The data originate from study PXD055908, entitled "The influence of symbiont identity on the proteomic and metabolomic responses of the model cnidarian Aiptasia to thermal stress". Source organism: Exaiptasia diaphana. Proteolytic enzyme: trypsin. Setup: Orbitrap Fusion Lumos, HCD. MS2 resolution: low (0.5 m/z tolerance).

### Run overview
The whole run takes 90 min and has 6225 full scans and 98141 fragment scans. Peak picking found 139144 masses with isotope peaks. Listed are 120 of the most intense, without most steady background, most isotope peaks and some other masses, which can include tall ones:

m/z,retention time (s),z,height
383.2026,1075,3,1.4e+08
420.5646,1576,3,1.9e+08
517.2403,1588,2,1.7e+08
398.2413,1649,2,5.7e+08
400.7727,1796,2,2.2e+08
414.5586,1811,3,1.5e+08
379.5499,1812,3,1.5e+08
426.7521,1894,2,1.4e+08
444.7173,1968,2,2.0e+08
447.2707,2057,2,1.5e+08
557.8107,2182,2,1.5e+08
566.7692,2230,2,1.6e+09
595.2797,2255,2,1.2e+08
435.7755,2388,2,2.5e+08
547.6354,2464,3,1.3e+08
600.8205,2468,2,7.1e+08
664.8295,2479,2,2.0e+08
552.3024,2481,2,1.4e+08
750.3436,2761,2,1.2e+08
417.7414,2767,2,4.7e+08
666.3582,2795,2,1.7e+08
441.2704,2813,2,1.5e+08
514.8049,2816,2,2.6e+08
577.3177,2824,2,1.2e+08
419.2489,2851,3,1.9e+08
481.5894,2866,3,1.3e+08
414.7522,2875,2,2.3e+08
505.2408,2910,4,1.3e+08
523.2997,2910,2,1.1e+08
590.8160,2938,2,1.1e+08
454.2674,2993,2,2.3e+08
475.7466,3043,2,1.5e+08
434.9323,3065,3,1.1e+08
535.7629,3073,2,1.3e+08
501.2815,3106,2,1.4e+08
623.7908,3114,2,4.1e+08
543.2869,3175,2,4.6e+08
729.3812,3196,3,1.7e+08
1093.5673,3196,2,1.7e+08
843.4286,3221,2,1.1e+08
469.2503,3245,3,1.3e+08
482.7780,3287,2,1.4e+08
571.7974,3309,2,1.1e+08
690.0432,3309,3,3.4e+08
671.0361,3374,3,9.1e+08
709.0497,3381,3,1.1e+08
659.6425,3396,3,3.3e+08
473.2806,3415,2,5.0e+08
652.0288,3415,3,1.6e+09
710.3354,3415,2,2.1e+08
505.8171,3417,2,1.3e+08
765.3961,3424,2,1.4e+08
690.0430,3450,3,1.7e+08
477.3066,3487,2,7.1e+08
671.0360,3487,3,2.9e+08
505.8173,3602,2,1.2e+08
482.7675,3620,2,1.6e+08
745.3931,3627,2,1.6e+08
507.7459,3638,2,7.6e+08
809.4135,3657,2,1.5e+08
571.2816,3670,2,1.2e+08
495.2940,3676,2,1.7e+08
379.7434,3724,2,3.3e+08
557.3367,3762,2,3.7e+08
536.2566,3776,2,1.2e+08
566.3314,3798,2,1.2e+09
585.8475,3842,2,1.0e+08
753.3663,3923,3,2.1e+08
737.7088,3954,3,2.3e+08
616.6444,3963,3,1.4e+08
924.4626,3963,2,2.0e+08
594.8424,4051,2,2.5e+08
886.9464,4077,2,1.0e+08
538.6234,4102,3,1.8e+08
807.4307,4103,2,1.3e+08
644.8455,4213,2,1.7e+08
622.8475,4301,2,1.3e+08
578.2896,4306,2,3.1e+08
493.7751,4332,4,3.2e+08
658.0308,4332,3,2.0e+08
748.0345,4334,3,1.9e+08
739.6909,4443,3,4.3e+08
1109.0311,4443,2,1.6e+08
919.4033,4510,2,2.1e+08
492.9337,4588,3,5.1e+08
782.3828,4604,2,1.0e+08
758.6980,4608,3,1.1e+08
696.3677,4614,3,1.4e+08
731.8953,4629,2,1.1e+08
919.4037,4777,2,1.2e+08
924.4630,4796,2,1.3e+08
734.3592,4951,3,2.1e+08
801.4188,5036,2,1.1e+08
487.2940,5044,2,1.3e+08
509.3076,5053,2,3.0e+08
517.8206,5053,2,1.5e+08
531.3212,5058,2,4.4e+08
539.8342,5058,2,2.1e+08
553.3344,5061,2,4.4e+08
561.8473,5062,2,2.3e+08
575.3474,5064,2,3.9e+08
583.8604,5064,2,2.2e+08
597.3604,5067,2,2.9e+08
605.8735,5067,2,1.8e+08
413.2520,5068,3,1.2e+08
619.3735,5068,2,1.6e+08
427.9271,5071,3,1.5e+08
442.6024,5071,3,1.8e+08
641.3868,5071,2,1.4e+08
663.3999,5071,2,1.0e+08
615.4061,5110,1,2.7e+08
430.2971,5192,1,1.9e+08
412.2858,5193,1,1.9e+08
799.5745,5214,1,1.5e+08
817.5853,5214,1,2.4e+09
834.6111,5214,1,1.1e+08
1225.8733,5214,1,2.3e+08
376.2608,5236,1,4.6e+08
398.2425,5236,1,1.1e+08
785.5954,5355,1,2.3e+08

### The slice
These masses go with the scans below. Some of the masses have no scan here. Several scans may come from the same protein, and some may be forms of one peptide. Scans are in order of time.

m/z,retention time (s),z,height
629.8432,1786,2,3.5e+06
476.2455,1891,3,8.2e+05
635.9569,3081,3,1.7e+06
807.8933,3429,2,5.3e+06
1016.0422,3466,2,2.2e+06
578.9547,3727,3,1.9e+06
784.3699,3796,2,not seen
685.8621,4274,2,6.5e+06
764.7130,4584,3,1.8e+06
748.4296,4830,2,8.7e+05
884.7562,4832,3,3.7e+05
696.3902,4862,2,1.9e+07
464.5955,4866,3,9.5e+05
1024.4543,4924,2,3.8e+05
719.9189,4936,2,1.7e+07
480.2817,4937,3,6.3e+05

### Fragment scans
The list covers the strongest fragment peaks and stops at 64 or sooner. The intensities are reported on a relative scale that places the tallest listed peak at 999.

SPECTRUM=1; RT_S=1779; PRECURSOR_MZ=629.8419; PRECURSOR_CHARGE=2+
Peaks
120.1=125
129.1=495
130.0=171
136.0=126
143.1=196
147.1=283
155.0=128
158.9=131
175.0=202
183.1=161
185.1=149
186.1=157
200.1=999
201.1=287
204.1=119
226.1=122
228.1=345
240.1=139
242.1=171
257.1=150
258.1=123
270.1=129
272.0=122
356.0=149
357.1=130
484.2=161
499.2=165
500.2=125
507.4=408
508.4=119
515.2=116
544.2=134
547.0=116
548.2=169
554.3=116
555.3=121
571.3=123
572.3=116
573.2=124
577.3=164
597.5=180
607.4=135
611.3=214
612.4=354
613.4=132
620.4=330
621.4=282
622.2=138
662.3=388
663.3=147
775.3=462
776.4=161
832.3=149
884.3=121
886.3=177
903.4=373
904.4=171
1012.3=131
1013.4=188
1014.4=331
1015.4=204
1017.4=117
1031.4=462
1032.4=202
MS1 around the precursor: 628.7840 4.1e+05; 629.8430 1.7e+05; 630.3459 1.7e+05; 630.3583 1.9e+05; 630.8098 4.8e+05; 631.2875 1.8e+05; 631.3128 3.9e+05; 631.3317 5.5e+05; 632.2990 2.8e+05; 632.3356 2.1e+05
Fragment matches: y1 = 147.1; y5 = 548.2; y6 = 662.3; y7 = 775.3; y8 = 903.4; y9 = 1031.4; b2 = 228.1; b3 = 356.0; b4 = 484.2; y1-H2O = 129.1; y9-H2O^2 = 507.4; a2 = 200.1; precursor-H2O^2 = 620.4; y6 isotope = 663.3; y7 isotope = 776.4; y8 isotope = 904.4; y9 isotope = 1032.4
Possible sequences: {"NIQQINSNVTK": "almost certain, 99%"}

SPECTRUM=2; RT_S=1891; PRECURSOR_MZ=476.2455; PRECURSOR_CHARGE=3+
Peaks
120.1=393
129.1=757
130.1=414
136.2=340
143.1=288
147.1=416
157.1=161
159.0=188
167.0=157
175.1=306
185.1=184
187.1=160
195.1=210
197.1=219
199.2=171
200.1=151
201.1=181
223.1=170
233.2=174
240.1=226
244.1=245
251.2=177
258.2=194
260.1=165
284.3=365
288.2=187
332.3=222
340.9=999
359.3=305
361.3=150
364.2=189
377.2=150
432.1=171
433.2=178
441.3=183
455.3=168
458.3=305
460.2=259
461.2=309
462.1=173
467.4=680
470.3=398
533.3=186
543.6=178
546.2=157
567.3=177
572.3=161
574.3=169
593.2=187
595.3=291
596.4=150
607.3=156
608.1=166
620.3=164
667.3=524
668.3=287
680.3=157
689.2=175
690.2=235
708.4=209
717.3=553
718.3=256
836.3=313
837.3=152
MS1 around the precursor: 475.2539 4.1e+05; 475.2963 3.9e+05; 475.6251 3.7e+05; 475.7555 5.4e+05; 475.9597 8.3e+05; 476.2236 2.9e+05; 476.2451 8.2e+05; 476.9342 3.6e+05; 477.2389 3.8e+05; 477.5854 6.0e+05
Fragment matches: y1 = 147.1; y3 = 377.2; y8 = 836.3; y1-H2O = 129.1; b4-H2O or y4-H2O = 460.2; b4-NH3 or y4-NH3 = 461.2; y5 or y11^2 = 593.2; precursor-H2O^3 = 470.3; y8 isotope = 837.3
Possible sequences: {"QLVHLGGEDTTEK": "almost certain, 98%"}

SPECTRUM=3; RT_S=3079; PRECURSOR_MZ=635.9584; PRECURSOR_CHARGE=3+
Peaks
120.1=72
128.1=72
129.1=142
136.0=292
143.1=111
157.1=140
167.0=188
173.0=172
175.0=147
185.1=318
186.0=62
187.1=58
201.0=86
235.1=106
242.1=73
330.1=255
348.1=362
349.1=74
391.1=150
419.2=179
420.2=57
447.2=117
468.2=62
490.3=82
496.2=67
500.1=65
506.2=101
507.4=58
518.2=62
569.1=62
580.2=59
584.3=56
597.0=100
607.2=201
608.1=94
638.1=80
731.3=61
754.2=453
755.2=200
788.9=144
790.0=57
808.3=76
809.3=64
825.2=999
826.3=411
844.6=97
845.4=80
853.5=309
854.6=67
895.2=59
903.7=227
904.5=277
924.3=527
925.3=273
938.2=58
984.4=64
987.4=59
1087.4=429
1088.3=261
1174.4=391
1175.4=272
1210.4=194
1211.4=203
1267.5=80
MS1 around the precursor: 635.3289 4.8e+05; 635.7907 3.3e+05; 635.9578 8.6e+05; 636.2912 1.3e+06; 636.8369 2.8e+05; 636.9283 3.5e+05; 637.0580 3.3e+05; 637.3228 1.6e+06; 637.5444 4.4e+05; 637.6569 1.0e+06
Fragment matches: y1 = 175.0; y4 = 638.1; y6^2 = 419.2; y7 = 984.4; y9 = 1210.4; y11^2 = 731.3; y12^2 = 788.9; y13^2 = 853.5; y14^2 = 903.7; b2 = 201.0; b3 = 330.1; y1-H2O = 157.1; y13-H2O^2 = 844.6; a2 = 173.0; immonium F = 120.1; immonium Y = 136.0
Possible sequences: {"VTEDGH(+57.02)PEFAQWNYR": "about even, 55%", "VTEDGHPE(+57.02)FAQWNYR": "less likely, 15%"}

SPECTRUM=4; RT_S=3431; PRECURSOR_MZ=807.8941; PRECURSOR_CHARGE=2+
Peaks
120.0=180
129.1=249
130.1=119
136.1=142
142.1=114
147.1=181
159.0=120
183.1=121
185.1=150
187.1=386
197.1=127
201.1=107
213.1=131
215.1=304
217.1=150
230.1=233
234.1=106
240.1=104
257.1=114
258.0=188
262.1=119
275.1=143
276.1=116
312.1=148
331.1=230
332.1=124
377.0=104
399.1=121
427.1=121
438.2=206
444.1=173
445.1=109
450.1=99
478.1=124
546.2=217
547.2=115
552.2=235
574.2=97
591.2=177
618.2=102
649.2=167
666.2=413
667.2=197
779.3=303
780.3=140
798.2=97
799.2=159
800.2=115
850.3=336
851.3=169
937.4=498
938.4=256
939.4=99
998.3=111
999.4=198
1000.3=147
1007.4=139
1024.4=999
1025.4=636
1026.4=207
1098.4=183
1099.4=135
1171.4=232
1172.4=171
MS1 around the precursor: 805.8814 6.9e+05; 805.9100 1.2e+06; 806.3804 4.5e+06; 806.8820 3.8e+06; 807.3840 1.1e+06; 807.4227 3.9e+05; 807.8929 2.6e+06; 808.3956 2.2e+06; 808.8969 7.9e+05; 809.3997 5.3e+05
Fragment matches: y1 = 147.1; y2 = 275.1; y3 = 438.2; y4 = 552.2; y5 = 666.2; y6 = 779.3; y7 = 850.3; y8 = 937.4; y9 = 1024.4; y10 = 1171.4; b2 = 215.1; b4 = 444.1; b5 = 591.2; y2-H2O = 257.1; y2-NH3 = 258.0; b2-H2O = 197.1; b3-H2O = 312.1; b4-NH3 = 427.1; b5-NH3 = 574.2; a2 = 187.1; immonium F = 120.0; immonium Y = 136.1; y5 isotope = 667.2; y6 isotope = 780.3; y7 isotope = 851.3; y8 isotope = 938.4; y9 isotope = 1025.4; y10 isotope = 1172.4
Possible sequences: {"LTDNFSSALNNYQK": "almost certain, 99%"}

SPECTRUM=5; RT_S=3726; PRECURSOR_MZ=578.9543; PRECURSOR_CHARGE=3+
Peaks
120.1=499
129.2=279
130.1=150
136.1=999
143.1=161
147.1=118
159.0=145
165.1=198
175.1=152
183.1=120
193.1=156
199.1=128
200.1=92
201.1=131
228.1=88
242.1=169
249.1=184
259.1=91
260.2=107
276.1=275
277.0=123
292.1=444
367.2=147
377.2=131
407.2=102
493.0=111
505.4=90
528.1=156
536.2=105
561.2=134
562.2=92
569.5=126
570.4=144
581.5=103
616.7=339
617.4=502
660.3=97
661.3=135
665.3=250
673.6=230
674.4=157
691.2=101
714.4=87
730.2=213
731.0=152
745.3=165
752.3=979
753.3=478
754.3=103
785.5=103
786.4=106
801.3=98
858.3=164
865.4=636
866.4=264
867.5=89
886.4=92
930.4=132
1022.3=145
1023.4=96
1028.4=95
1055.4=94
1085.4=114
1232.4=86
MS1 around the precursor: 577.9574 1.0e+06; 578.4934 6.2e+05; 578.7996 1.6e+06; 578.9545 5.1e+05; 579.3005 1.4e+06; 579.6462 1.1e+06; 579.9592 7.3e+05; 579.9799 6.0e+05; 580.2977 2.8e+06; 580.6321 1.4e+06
Fragment matches: y1 = 175.1; y3 = 377.2; y5 = 691.2; y8 = 1022.3; y10 = 1232.4; y10^2 = 616.7; y12^2 = 730.2; b2 = 276.1; b2-NH3 = 259.1; b12-H2O^2 = 714.4; immonium F = 120.1; immonium W = 159.0; y8 isotope = 1023.4
Possible sequences: {"FQINPIDTDKWSDR": "almost certain, 99%"}

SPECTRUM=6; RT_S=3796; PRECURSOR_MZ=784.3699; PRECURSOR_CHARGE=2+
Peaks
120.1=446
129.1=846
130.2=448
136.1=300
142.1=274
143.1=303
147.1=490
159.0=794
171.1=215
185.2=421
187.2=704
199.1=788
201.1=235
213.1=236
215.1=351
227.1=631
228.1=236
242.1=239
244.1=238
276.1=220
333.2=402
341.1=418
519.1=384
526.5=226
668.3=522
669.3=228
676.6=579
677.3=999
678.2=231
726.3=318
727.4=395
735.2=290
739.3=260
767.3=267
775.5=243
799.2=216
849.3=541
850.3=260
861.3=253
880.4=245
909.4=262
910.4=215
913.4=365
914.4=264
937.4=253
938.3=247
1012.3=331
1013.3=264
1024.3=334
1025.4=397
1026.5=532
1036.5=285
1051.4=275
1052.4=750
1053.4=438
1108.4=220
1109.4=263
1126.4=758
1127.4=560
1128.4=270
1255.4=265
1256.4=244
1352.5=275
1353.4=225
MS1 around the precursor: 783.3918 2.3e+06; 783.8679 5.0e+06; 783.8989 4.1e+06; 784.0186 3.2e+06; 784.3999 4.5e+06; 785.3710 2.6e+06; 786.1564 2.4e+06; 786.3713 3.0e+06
Fragment matches: y1 = 147.1; y2 = 333.2; y3 = 519.1; y5 = 735.2; y6 = 849.3; y7 = 1012.3; y8 = 1126.4; y9 = 1255.4; y10 = 1352.5; y10^2 = 676.6; y11^2 = 727.4; b2 = 215.1; y1-H2O = 129.1; y8-H2O = 1108.4; y8-NH3 = 1109.4; a2 = 187.2; immonium Y = 136.1; immonium W = 159.0; y6 isotope = 850.3; y7 isotope = 1013.3; y8 isotope = 1127.4; y9 isotope = 1256.4; y10 isotope = 1353.4
Possible sequences: {"ITPENYNSEWWK via the M+1 peak": "almost certain, 99%"}

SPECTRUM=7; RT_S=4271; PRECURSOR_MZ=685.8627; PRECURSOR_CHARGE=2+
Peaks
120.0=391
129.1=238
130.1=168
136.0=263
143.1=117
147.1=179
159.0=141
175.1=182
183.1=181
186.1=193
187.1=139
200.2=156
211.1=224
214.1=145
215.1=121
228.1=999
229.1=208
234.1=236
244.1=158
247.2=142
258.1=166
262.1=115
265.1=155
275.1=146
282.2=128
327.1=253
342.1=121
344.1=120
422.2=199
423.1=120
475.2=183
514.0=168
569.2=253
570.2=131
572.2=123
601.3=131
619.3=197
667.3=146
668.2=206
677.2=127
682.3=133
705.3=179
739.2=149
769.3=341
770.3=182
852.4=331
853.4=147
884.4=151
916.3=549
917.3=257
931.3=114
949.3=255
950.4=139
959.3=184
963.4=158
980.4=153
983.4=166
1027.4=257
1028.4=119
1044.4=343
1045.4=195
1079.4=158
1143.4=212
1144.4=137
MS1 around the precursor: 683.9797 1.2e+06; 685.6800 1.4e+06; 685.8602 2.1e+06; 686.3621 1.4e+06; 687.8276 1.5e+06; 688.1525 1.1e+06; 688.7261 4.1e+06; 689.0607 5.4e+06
Fragment matches: y1 = 147.1; y2 = 275.1; y3 = 422.2; y4 = 569.2; y5 = 682.3; y6 = 769.3; y7 = 916.3; y8 = 1044.4; y9 = 1143.4; y9^2 = 572.2; b2 = 228.1; b3 = 327.1; b8 = 949.3; y2-NH3 = 258.1; y8-NH3 = 1027.4; b8-H2O = 931.3; b9-NH3 = 1079.4; immonium F = 120.0; y6 isotope = 770.3; y7 isotope = 917.3; b8 isotope = 950.4; y8-NH3 isotope = 1028.4; y8 isotope = 1045.4; y9 isotope = 1144.4
Possible sequences: {"INVQFSLFM(+15.99)QK": "almost certain, 99%"}

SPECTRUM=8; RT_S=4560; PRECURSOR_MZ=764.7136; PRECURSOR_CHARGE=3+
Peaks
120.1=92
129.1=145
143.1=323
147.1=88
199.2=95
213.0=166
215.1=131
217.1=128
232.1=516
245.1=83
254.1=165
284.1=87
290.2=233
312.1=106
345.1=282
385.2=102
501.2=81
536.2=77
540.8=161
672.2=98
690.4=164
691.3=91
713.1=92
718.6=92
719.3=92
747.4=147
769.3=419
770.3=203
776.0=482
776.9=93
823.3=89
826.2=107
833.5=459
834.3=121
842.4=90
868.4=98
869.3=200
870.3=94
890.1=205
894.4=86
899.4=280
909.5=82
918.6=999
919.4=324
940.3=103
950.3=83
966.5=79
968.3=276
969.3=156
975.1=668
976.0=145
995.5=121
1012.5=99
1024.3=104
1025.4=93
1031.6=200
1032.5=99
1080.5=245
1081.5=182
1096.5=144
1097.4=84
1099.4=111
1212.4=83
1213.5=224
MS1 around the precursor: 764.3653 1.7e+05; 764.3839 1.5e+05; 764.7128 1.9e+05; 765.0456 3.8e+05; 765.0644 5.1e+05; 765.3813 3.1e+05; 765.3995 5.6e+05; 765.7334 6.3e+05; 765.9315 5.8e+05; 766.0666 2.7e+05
Fragment matches: y1 = 147.1; y6 = 672.2; y7 = 769.3; y7^2 = 385.2; y8 = 868.4; y10 = 1080.5; y10^2 = 540.8; b7 = 869.3; b8 = 968.3; b10 = 1212.4; y1-H2O = 129.1; y2-NH3 = 217.1; y9-NH3 = 966.5; b8-H2O = 950.3; a8 = 940.3; immonium F = 120.1; y7 isotope = 770.3; b7 isotope = 870.3; b8 isotope = 969.3; y10 isotope = 1081.5
Possible sequences: {"EWHATEDVPFPDVPPEVLSK": "highly likely, 90%"}

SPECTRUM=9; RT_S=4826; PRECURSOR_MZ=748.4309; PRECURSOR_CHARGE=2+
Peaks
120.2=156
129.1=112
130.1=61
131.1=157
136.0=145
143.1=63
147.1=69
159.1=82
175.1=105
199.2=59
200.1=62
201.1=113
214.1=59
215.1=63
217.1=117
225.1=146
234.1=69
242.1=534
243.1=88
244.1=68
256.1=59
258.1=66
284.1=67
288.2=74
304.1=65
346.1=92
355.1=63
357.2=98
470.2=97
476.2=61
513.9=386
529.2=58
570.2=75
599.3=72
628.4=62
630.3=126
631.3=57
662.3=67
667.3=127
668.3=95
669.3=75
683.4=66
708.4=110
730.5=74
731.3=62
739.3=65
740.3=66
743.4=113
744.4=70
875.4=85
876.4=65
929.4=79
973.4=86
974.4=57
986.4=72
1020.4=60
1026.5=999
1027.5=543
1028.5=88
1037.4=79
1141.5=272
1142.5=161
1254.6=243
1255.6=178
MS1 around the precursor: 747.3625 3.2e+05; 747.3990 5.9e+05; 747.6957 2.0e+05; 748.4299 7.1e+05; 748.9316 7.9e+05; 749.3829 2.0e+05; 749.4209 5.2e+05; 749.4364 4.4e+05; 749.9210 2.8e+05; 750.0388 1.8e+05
Fragment matches: y1 = 175.1; y2 = 288.2; y4 = 529.2; y5 = 630.3; y6 = 743.4; y7 = 929.4; y8 = 1026.5; y8^2 = 513.9; y9 = 1141.5; y10 = 1254.6; b2 = 242.1; b3 = 355.1; b4 = 470.2; b2-NH3 = 225.1; a2 = 214.1; precursor-H2O^2 = 739.3; y5 isotope = 631.3; y6 isotope = 744.4; y8 isotope = 1027.5; y9 isotope = 1142.5; y10 isotope = 1255.6
Possible sequences: {"LQLDPE(+57.02)LTQILR": "highly likely, 90%"}

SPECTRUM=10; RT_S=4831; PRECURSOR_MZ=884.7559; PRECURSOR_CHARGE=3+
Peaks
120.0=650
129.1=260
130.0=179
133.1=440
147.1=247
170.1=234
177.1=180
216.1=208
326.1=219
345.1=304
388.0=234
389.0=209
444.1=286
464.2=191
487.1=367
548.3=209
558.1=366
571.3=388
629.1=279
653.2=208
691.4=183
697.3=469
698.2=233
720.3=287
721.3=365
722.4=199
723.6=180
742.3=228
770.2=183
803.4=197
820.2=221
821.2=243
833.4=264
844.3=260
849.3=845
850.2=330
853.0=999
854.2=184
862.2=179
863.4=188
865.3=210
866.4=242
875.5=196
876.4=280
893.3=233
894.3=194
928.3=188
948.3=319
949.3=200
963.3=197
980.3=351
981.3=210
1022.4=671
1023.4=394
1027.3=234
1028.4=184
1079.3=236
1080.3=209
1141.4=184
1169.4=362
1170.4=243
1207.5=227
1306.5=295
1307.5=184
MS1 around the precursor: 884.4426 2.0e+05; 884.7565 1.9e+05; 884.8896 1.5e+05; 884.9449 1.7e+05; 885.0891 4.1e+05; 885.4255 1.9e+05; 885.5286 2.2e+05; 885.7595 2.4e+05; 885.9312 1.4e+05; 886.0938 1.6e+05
Fragment matches: y1 = 147.1; y4 = 464.2; y7 = 721.3; y9 = 849.3; y10 = 948.3; y15^2 = 742.3; b5 = 697.3; b8 = 1022.4; b9 = 1169.4; b14^2 = 853.0; b7-NH3 = 876.4; a1 = 129.1; b14-NH3^2 or b14-H2O^2 = 844.3; b7 or b15-H2O^2 = 893.3; immonium F = 120.0; b5 isotope = 698.2; y7 isotope = 722.4; y9 isotope = 850.2; y10 isotope = 949.3; b8 isotope = 1023.4; b9 isotope = 1170.4
Possible sequences: {"RYYLTPVEFFSGDEVGADAADTTK": "highly likely, 90%"}

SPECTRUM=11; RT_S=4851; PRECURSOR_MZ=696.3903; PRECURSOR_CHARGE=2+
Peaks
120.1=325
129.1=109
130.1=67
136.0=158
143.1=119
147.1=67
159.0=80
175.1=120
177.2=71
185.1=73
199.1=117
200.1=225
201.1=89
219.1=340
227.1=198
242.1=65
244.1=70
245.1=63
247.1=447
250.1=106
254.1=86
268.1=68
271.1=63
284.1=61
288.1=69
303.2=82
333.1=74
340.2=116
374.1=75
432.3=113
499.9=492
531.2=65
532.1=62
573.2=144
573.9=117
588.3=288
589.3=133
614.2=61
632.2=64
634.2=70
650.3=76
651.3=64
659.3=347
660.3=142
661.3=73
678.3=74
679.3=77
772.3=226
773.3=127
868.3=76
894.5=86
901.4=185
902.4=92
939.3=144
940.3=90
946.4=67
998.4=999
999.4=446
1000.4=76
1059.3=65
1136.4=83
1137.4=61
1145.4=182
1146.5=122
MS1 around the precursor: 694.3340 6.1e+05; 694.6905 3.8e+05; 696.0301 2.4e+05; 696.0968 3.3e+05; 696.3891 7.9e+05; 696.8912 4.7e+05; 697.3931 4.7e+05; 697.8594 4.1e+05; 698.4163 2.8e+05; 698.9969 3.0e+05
Fragment matches: y1 = 175.1; y2 = 288.1; y4 = 432.3; y5 = 531.2; y6 = 588.3; y7 = 659.3; y8 = 772.3; y9 = 901.4; y10 = 998.4; y10^2 = 499.9; y11 = 1145.4; y11^2 = 573.2; b2 = 247.1; y2-NH3 = 271.1; a2 = 219.1; immonium F = 120.1; y6 isotope = 589.3; y7 isotope = 660.3; y8 isotope = 773.3; y9 isotope = 902.4; y10 isotope = 999.4; y11 isotope = 1146.5
Possible sequences: {"VFFPEIAGVGSLR": "almost certain, 99%"}

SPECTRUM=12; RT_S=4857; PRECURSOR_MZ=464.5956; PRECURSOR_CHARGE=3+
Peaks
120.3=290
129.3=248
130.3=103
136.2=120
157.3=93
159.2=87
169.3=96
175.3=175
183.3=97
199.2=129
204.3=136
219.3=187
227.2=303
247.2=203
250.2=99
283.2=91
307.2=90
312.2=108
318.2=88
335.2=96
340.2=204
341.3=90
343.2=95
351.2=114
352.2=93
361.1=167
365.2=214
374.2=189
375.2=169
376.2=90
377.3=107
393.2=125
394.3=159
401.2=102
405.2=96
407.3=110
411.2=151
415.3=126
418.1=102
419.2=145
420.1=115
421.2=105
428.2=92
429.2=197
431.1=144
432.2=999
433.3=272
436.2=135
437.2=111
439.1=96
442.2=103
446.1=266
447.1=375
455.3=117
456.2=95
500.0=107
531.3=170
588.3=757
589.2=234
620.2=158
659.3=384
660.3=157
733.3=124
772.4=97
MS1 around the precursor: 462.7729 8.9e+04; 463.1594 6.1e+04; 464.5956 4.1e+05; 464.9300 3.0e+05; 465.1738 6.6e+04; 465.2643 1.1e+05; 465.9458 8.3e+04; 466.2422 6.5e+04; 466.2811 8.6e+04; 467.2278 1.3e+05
Same neutral mass as scan 11, in a different charge state and at about the same time. Shared peaks include that scan's b2, y1, y4, y5, y6, y7, y8 and y10^2.
Fragment matches: y1 = 175.3; y4 = 432.2; y5 = 531.3; y6 = 588.3; y7 = 659.3; y8 = 772.4; y10^2 = 500.0; b2 = 247.2; b3 = 394.3; b5 = 620.2; b6 = 733.3; y4 isotope = 433.3; y6 isotope = 589.2; y7 isotope = 660.3
Possible sequences: {"VFFPEIAGVGSLR": "almost certain, 99%"}

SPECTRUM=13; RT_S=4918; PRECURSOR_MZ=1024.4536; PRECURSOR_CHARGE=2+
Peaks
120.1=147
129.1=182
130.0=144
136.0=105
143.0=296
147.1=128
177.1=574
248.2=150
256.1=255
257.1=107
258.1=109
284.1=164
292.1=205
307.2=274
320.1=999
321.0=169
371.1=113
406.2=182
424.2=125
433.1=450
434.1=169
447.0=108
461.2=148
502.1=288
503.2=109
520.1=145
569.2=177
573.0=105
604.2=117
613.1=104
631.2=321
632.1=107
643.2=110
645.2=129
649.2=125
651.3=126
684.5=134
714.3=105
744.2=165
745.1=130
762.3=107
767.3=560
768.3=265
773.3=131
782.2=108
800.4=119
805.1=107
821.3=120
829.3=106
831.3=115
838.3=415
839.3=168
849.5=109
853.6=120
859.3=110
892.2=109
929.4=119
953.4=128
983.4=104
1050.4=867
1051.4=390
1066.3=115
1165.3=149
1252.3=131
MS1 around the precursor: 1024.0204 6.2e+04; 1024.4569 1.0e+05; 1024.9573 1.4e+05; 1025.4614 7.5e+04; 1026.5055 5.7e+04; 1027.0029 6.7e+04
Fragment matches: y1 = 147.1; y2 = 307.2; y3 = 406.2; y4 = 569.2; y6 = 767.3; y7 = 838.3; y8 = 953.4; y9 = 1050.4; y10 = 1165.3; y11 = 1252.3; b2 = 320.1; b3 = 433.1; b4 = 520.1; b5 = 649.2; y1-H2O = 129.1; b4-H2O = 502.1; b5-H2O = 631.2; a1 = 177.1; immonium F = 120.1; immonium Y = 136.0; b3 isotope = 434.1; b4-H2O isotope = 503.2; b5-H2O isotope = 632.1; y7 isotope = 839.3; y9 isotope = 1051.4
Possible sequences: {"(+57.02)-FDLSEFSDPDAPTYVC(+57.02)K": "more likely than not, 65%", "FD(+57.02)LSEFSDPDAPTYVC(+57.02)K": "less likely, 10%"}

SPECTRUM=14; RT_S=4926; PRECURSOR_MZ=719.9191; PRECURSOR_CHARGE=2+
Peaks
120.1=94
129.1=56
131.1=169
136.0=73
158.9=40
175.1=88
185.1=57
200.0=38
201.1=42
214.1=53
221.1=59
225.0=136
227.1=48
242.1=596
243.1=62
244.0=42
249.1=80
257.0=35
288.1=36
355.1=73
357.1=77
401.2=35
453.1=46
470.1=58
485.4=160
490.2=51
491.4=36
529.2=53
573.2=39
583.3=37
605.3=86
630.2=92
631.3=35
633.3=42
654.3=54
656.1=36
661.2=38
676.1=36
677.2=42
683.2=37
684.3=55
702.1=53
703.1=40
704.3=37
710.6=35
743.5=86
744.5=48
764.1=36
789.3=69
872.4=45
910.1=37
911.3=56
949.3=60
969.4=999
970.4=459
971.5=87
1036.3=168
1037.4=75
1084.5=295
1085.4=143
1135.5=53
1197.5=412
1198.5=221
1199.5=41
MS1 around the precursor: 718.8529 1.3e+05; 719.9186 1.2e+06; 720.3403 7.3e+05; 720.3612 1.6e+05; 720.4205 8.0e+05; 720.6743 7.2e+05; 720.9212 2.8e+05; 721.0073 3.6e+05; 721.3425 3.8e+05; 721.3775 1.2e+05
Against scan 9, the neutral mass is about 57.02 Da lighter. Shared peaks include scan 9's b2, b3, b4, y1, y2, y4, y5 and y6. Shifted by that mass, divided by the ion's charge: scan 9's y7 to 872.4, y8 to 969.4, y8^2 to 485.4, y9 to 1084.5, y10 to 1197.5.
Fragment matches: y1 = 175.1; y2 = 288.1; y3 = 401.2; y4 = 529.2; y5 = 630.2; y6 = 743.5; y7 = 872.4; y8 = 969.4; y8^2 = 485.4; y9 = 1084.5; y10 = 1197.5; b2 = 242.1; b3 = 355.1; b4 = 470.1; b2-NH3 = 225.0; b4-NH3 = 453.1; a2 = 214.1; y5 isotope = 631.3; y6 isotope = 744.5; y8 isotope = 970.4; y9 isotope = 1085.4; y10 isotope = 1198.5
Possible sequences: {"LQLDPELTQILR": "almost certain, 99%"}

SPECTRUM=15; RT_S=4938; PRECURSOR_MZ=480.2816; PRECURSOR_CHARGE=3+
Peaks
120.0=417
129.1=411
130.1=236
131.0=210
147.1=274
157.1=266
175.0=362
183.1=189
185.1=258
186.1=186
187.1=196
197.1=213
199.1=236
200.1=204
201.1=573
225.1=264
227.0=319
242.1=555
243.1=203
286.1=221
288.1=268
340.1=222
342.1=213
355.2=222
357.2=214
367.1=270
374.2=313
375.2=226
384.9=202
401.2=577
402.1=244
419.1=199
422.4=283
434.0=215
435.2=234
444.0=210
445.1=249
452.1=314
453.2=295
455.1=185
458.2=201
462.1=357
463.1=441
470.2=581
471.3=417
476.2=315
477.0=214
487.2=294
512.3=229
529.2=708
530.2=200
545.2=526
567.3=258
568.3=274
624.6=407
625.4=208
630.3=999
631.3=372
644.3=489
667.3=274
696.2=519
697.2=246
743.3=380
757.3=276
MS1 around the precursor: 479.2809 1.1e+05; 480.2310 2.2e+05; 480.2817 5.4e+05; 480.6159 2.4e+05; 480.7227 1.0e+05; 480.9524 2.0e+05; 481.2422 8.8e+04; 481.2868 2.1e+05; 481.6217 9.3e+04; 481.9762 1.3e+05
Same neutral mass as scan 14, at another charge and at about the same time. Shared peaks include that scan's b3, b4, y1, y2, y3, y4, y5 and y6.
Fragment matches: y1 = 175.0; y2 = 288.1; y3 = 401.2; y3^2 = 201.1; y4 = 529.2; y5 = 630.3; y6 = 743.3; b2 = 242.1; b3 = 355.2; b4 = 470.2; b6 = 696.2; y4-NH3 = 512.3; b2-NH3 = 225.1; b4-H2O = 452.1; b5 or b10-H2O^2 = 567.3; y4 isotope = 530.2; y5 isotope = 631.3; b6 isotope = 697.2
Possible sequences: {"LQLDPELTQILR": "almost certain, 99%"}

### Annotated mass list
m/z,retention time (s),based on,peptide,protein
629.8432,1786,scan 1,NIQQINSNVTK,t-SNARE coiled-coil homology domain-containing protein (A0A913XEF1)
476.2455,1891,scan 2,QLVHLGGEDTTEK,t-SNARE coiled-coil homology domain-containing protein (A0A913XEF1)
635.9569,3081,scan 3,VTEDGH(+57.02)PEFAQWNYR (uncertain),"Uncharacterized protein (A0A913X4C4), if the peptide is right"
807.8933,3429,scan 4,LTDNFSSALNNYQK,t-SNARE coiled-coil homology domain-containing protein (A0A913XEF1)
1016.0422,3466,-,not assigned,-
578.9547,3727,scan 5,FQINPIDTDKWSDR,Uncharacterized protein (A0A913X4C4)
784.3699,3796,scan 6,ITPENYNSEWWK via the M+1 peak,Angiotensin-converting enzyme (A0A913XTC7)
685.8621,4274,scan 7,INVQFSLFM(+15.99)QK,Angiotensin-converting enzyme (A0A913XTC7)
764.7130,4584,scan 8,EWHATEDVPFPDVPPEVLSK,Uncharacterized protein (A0A913X4C4)
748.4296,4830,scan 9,LQLDPE(+57.02)LTQILR,Angiotensin-converting enzyme (A0A913XTC7)
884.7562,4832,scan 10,RYYLTPVEFFSGDEVGADAADTTK,Uncharacterized protein (A0A913X4C4)
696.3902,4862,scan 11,VFFPEIAGVGSLR,Uncharacterized protein (A0A913X4C4)
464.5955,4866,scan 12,VFFPEIAGVGSLR,Uncharacterized protein (A0A913X4C4)
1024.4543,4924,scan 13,(+57.02)-FDLSEFSDPDAPTYVC(+57.02)K (uncertain),"MACPF domain-containing protein (A0A913YH92), if the peptide is right"
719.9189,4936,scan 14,LQLDPELTQILR,Angiotensin-converting enzyme (A0A913XTC7)
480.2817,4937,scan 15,LQLDPELTQILR,Angiotensin-converting enzyme (A0A913XTC7)

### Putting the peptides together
- Scans 1, 2 and 4: 3 peptides of t-SNARE coiled-coil homology domain-containing protein (A0A913XEF1). These scans cover residues 29-39, 77-89 and 99-112 of its 277 residues.
- Scans 5, 8, 10, 11 and 12: 4 peptides of Uncharacterized protein (A0A913X4C4). These scans cover residues 145-164, 318-331, 504-527 and 549-561 of its 704 residues. Scan 3 may belong here too.
- Scans 6, 7, 9, 14 and 15: 3 peptides of Angiotensin-converting enzyme (A0A913XTC7). These scans cover residues 67-77, 141-152 and 450-461 of its 1196 residues.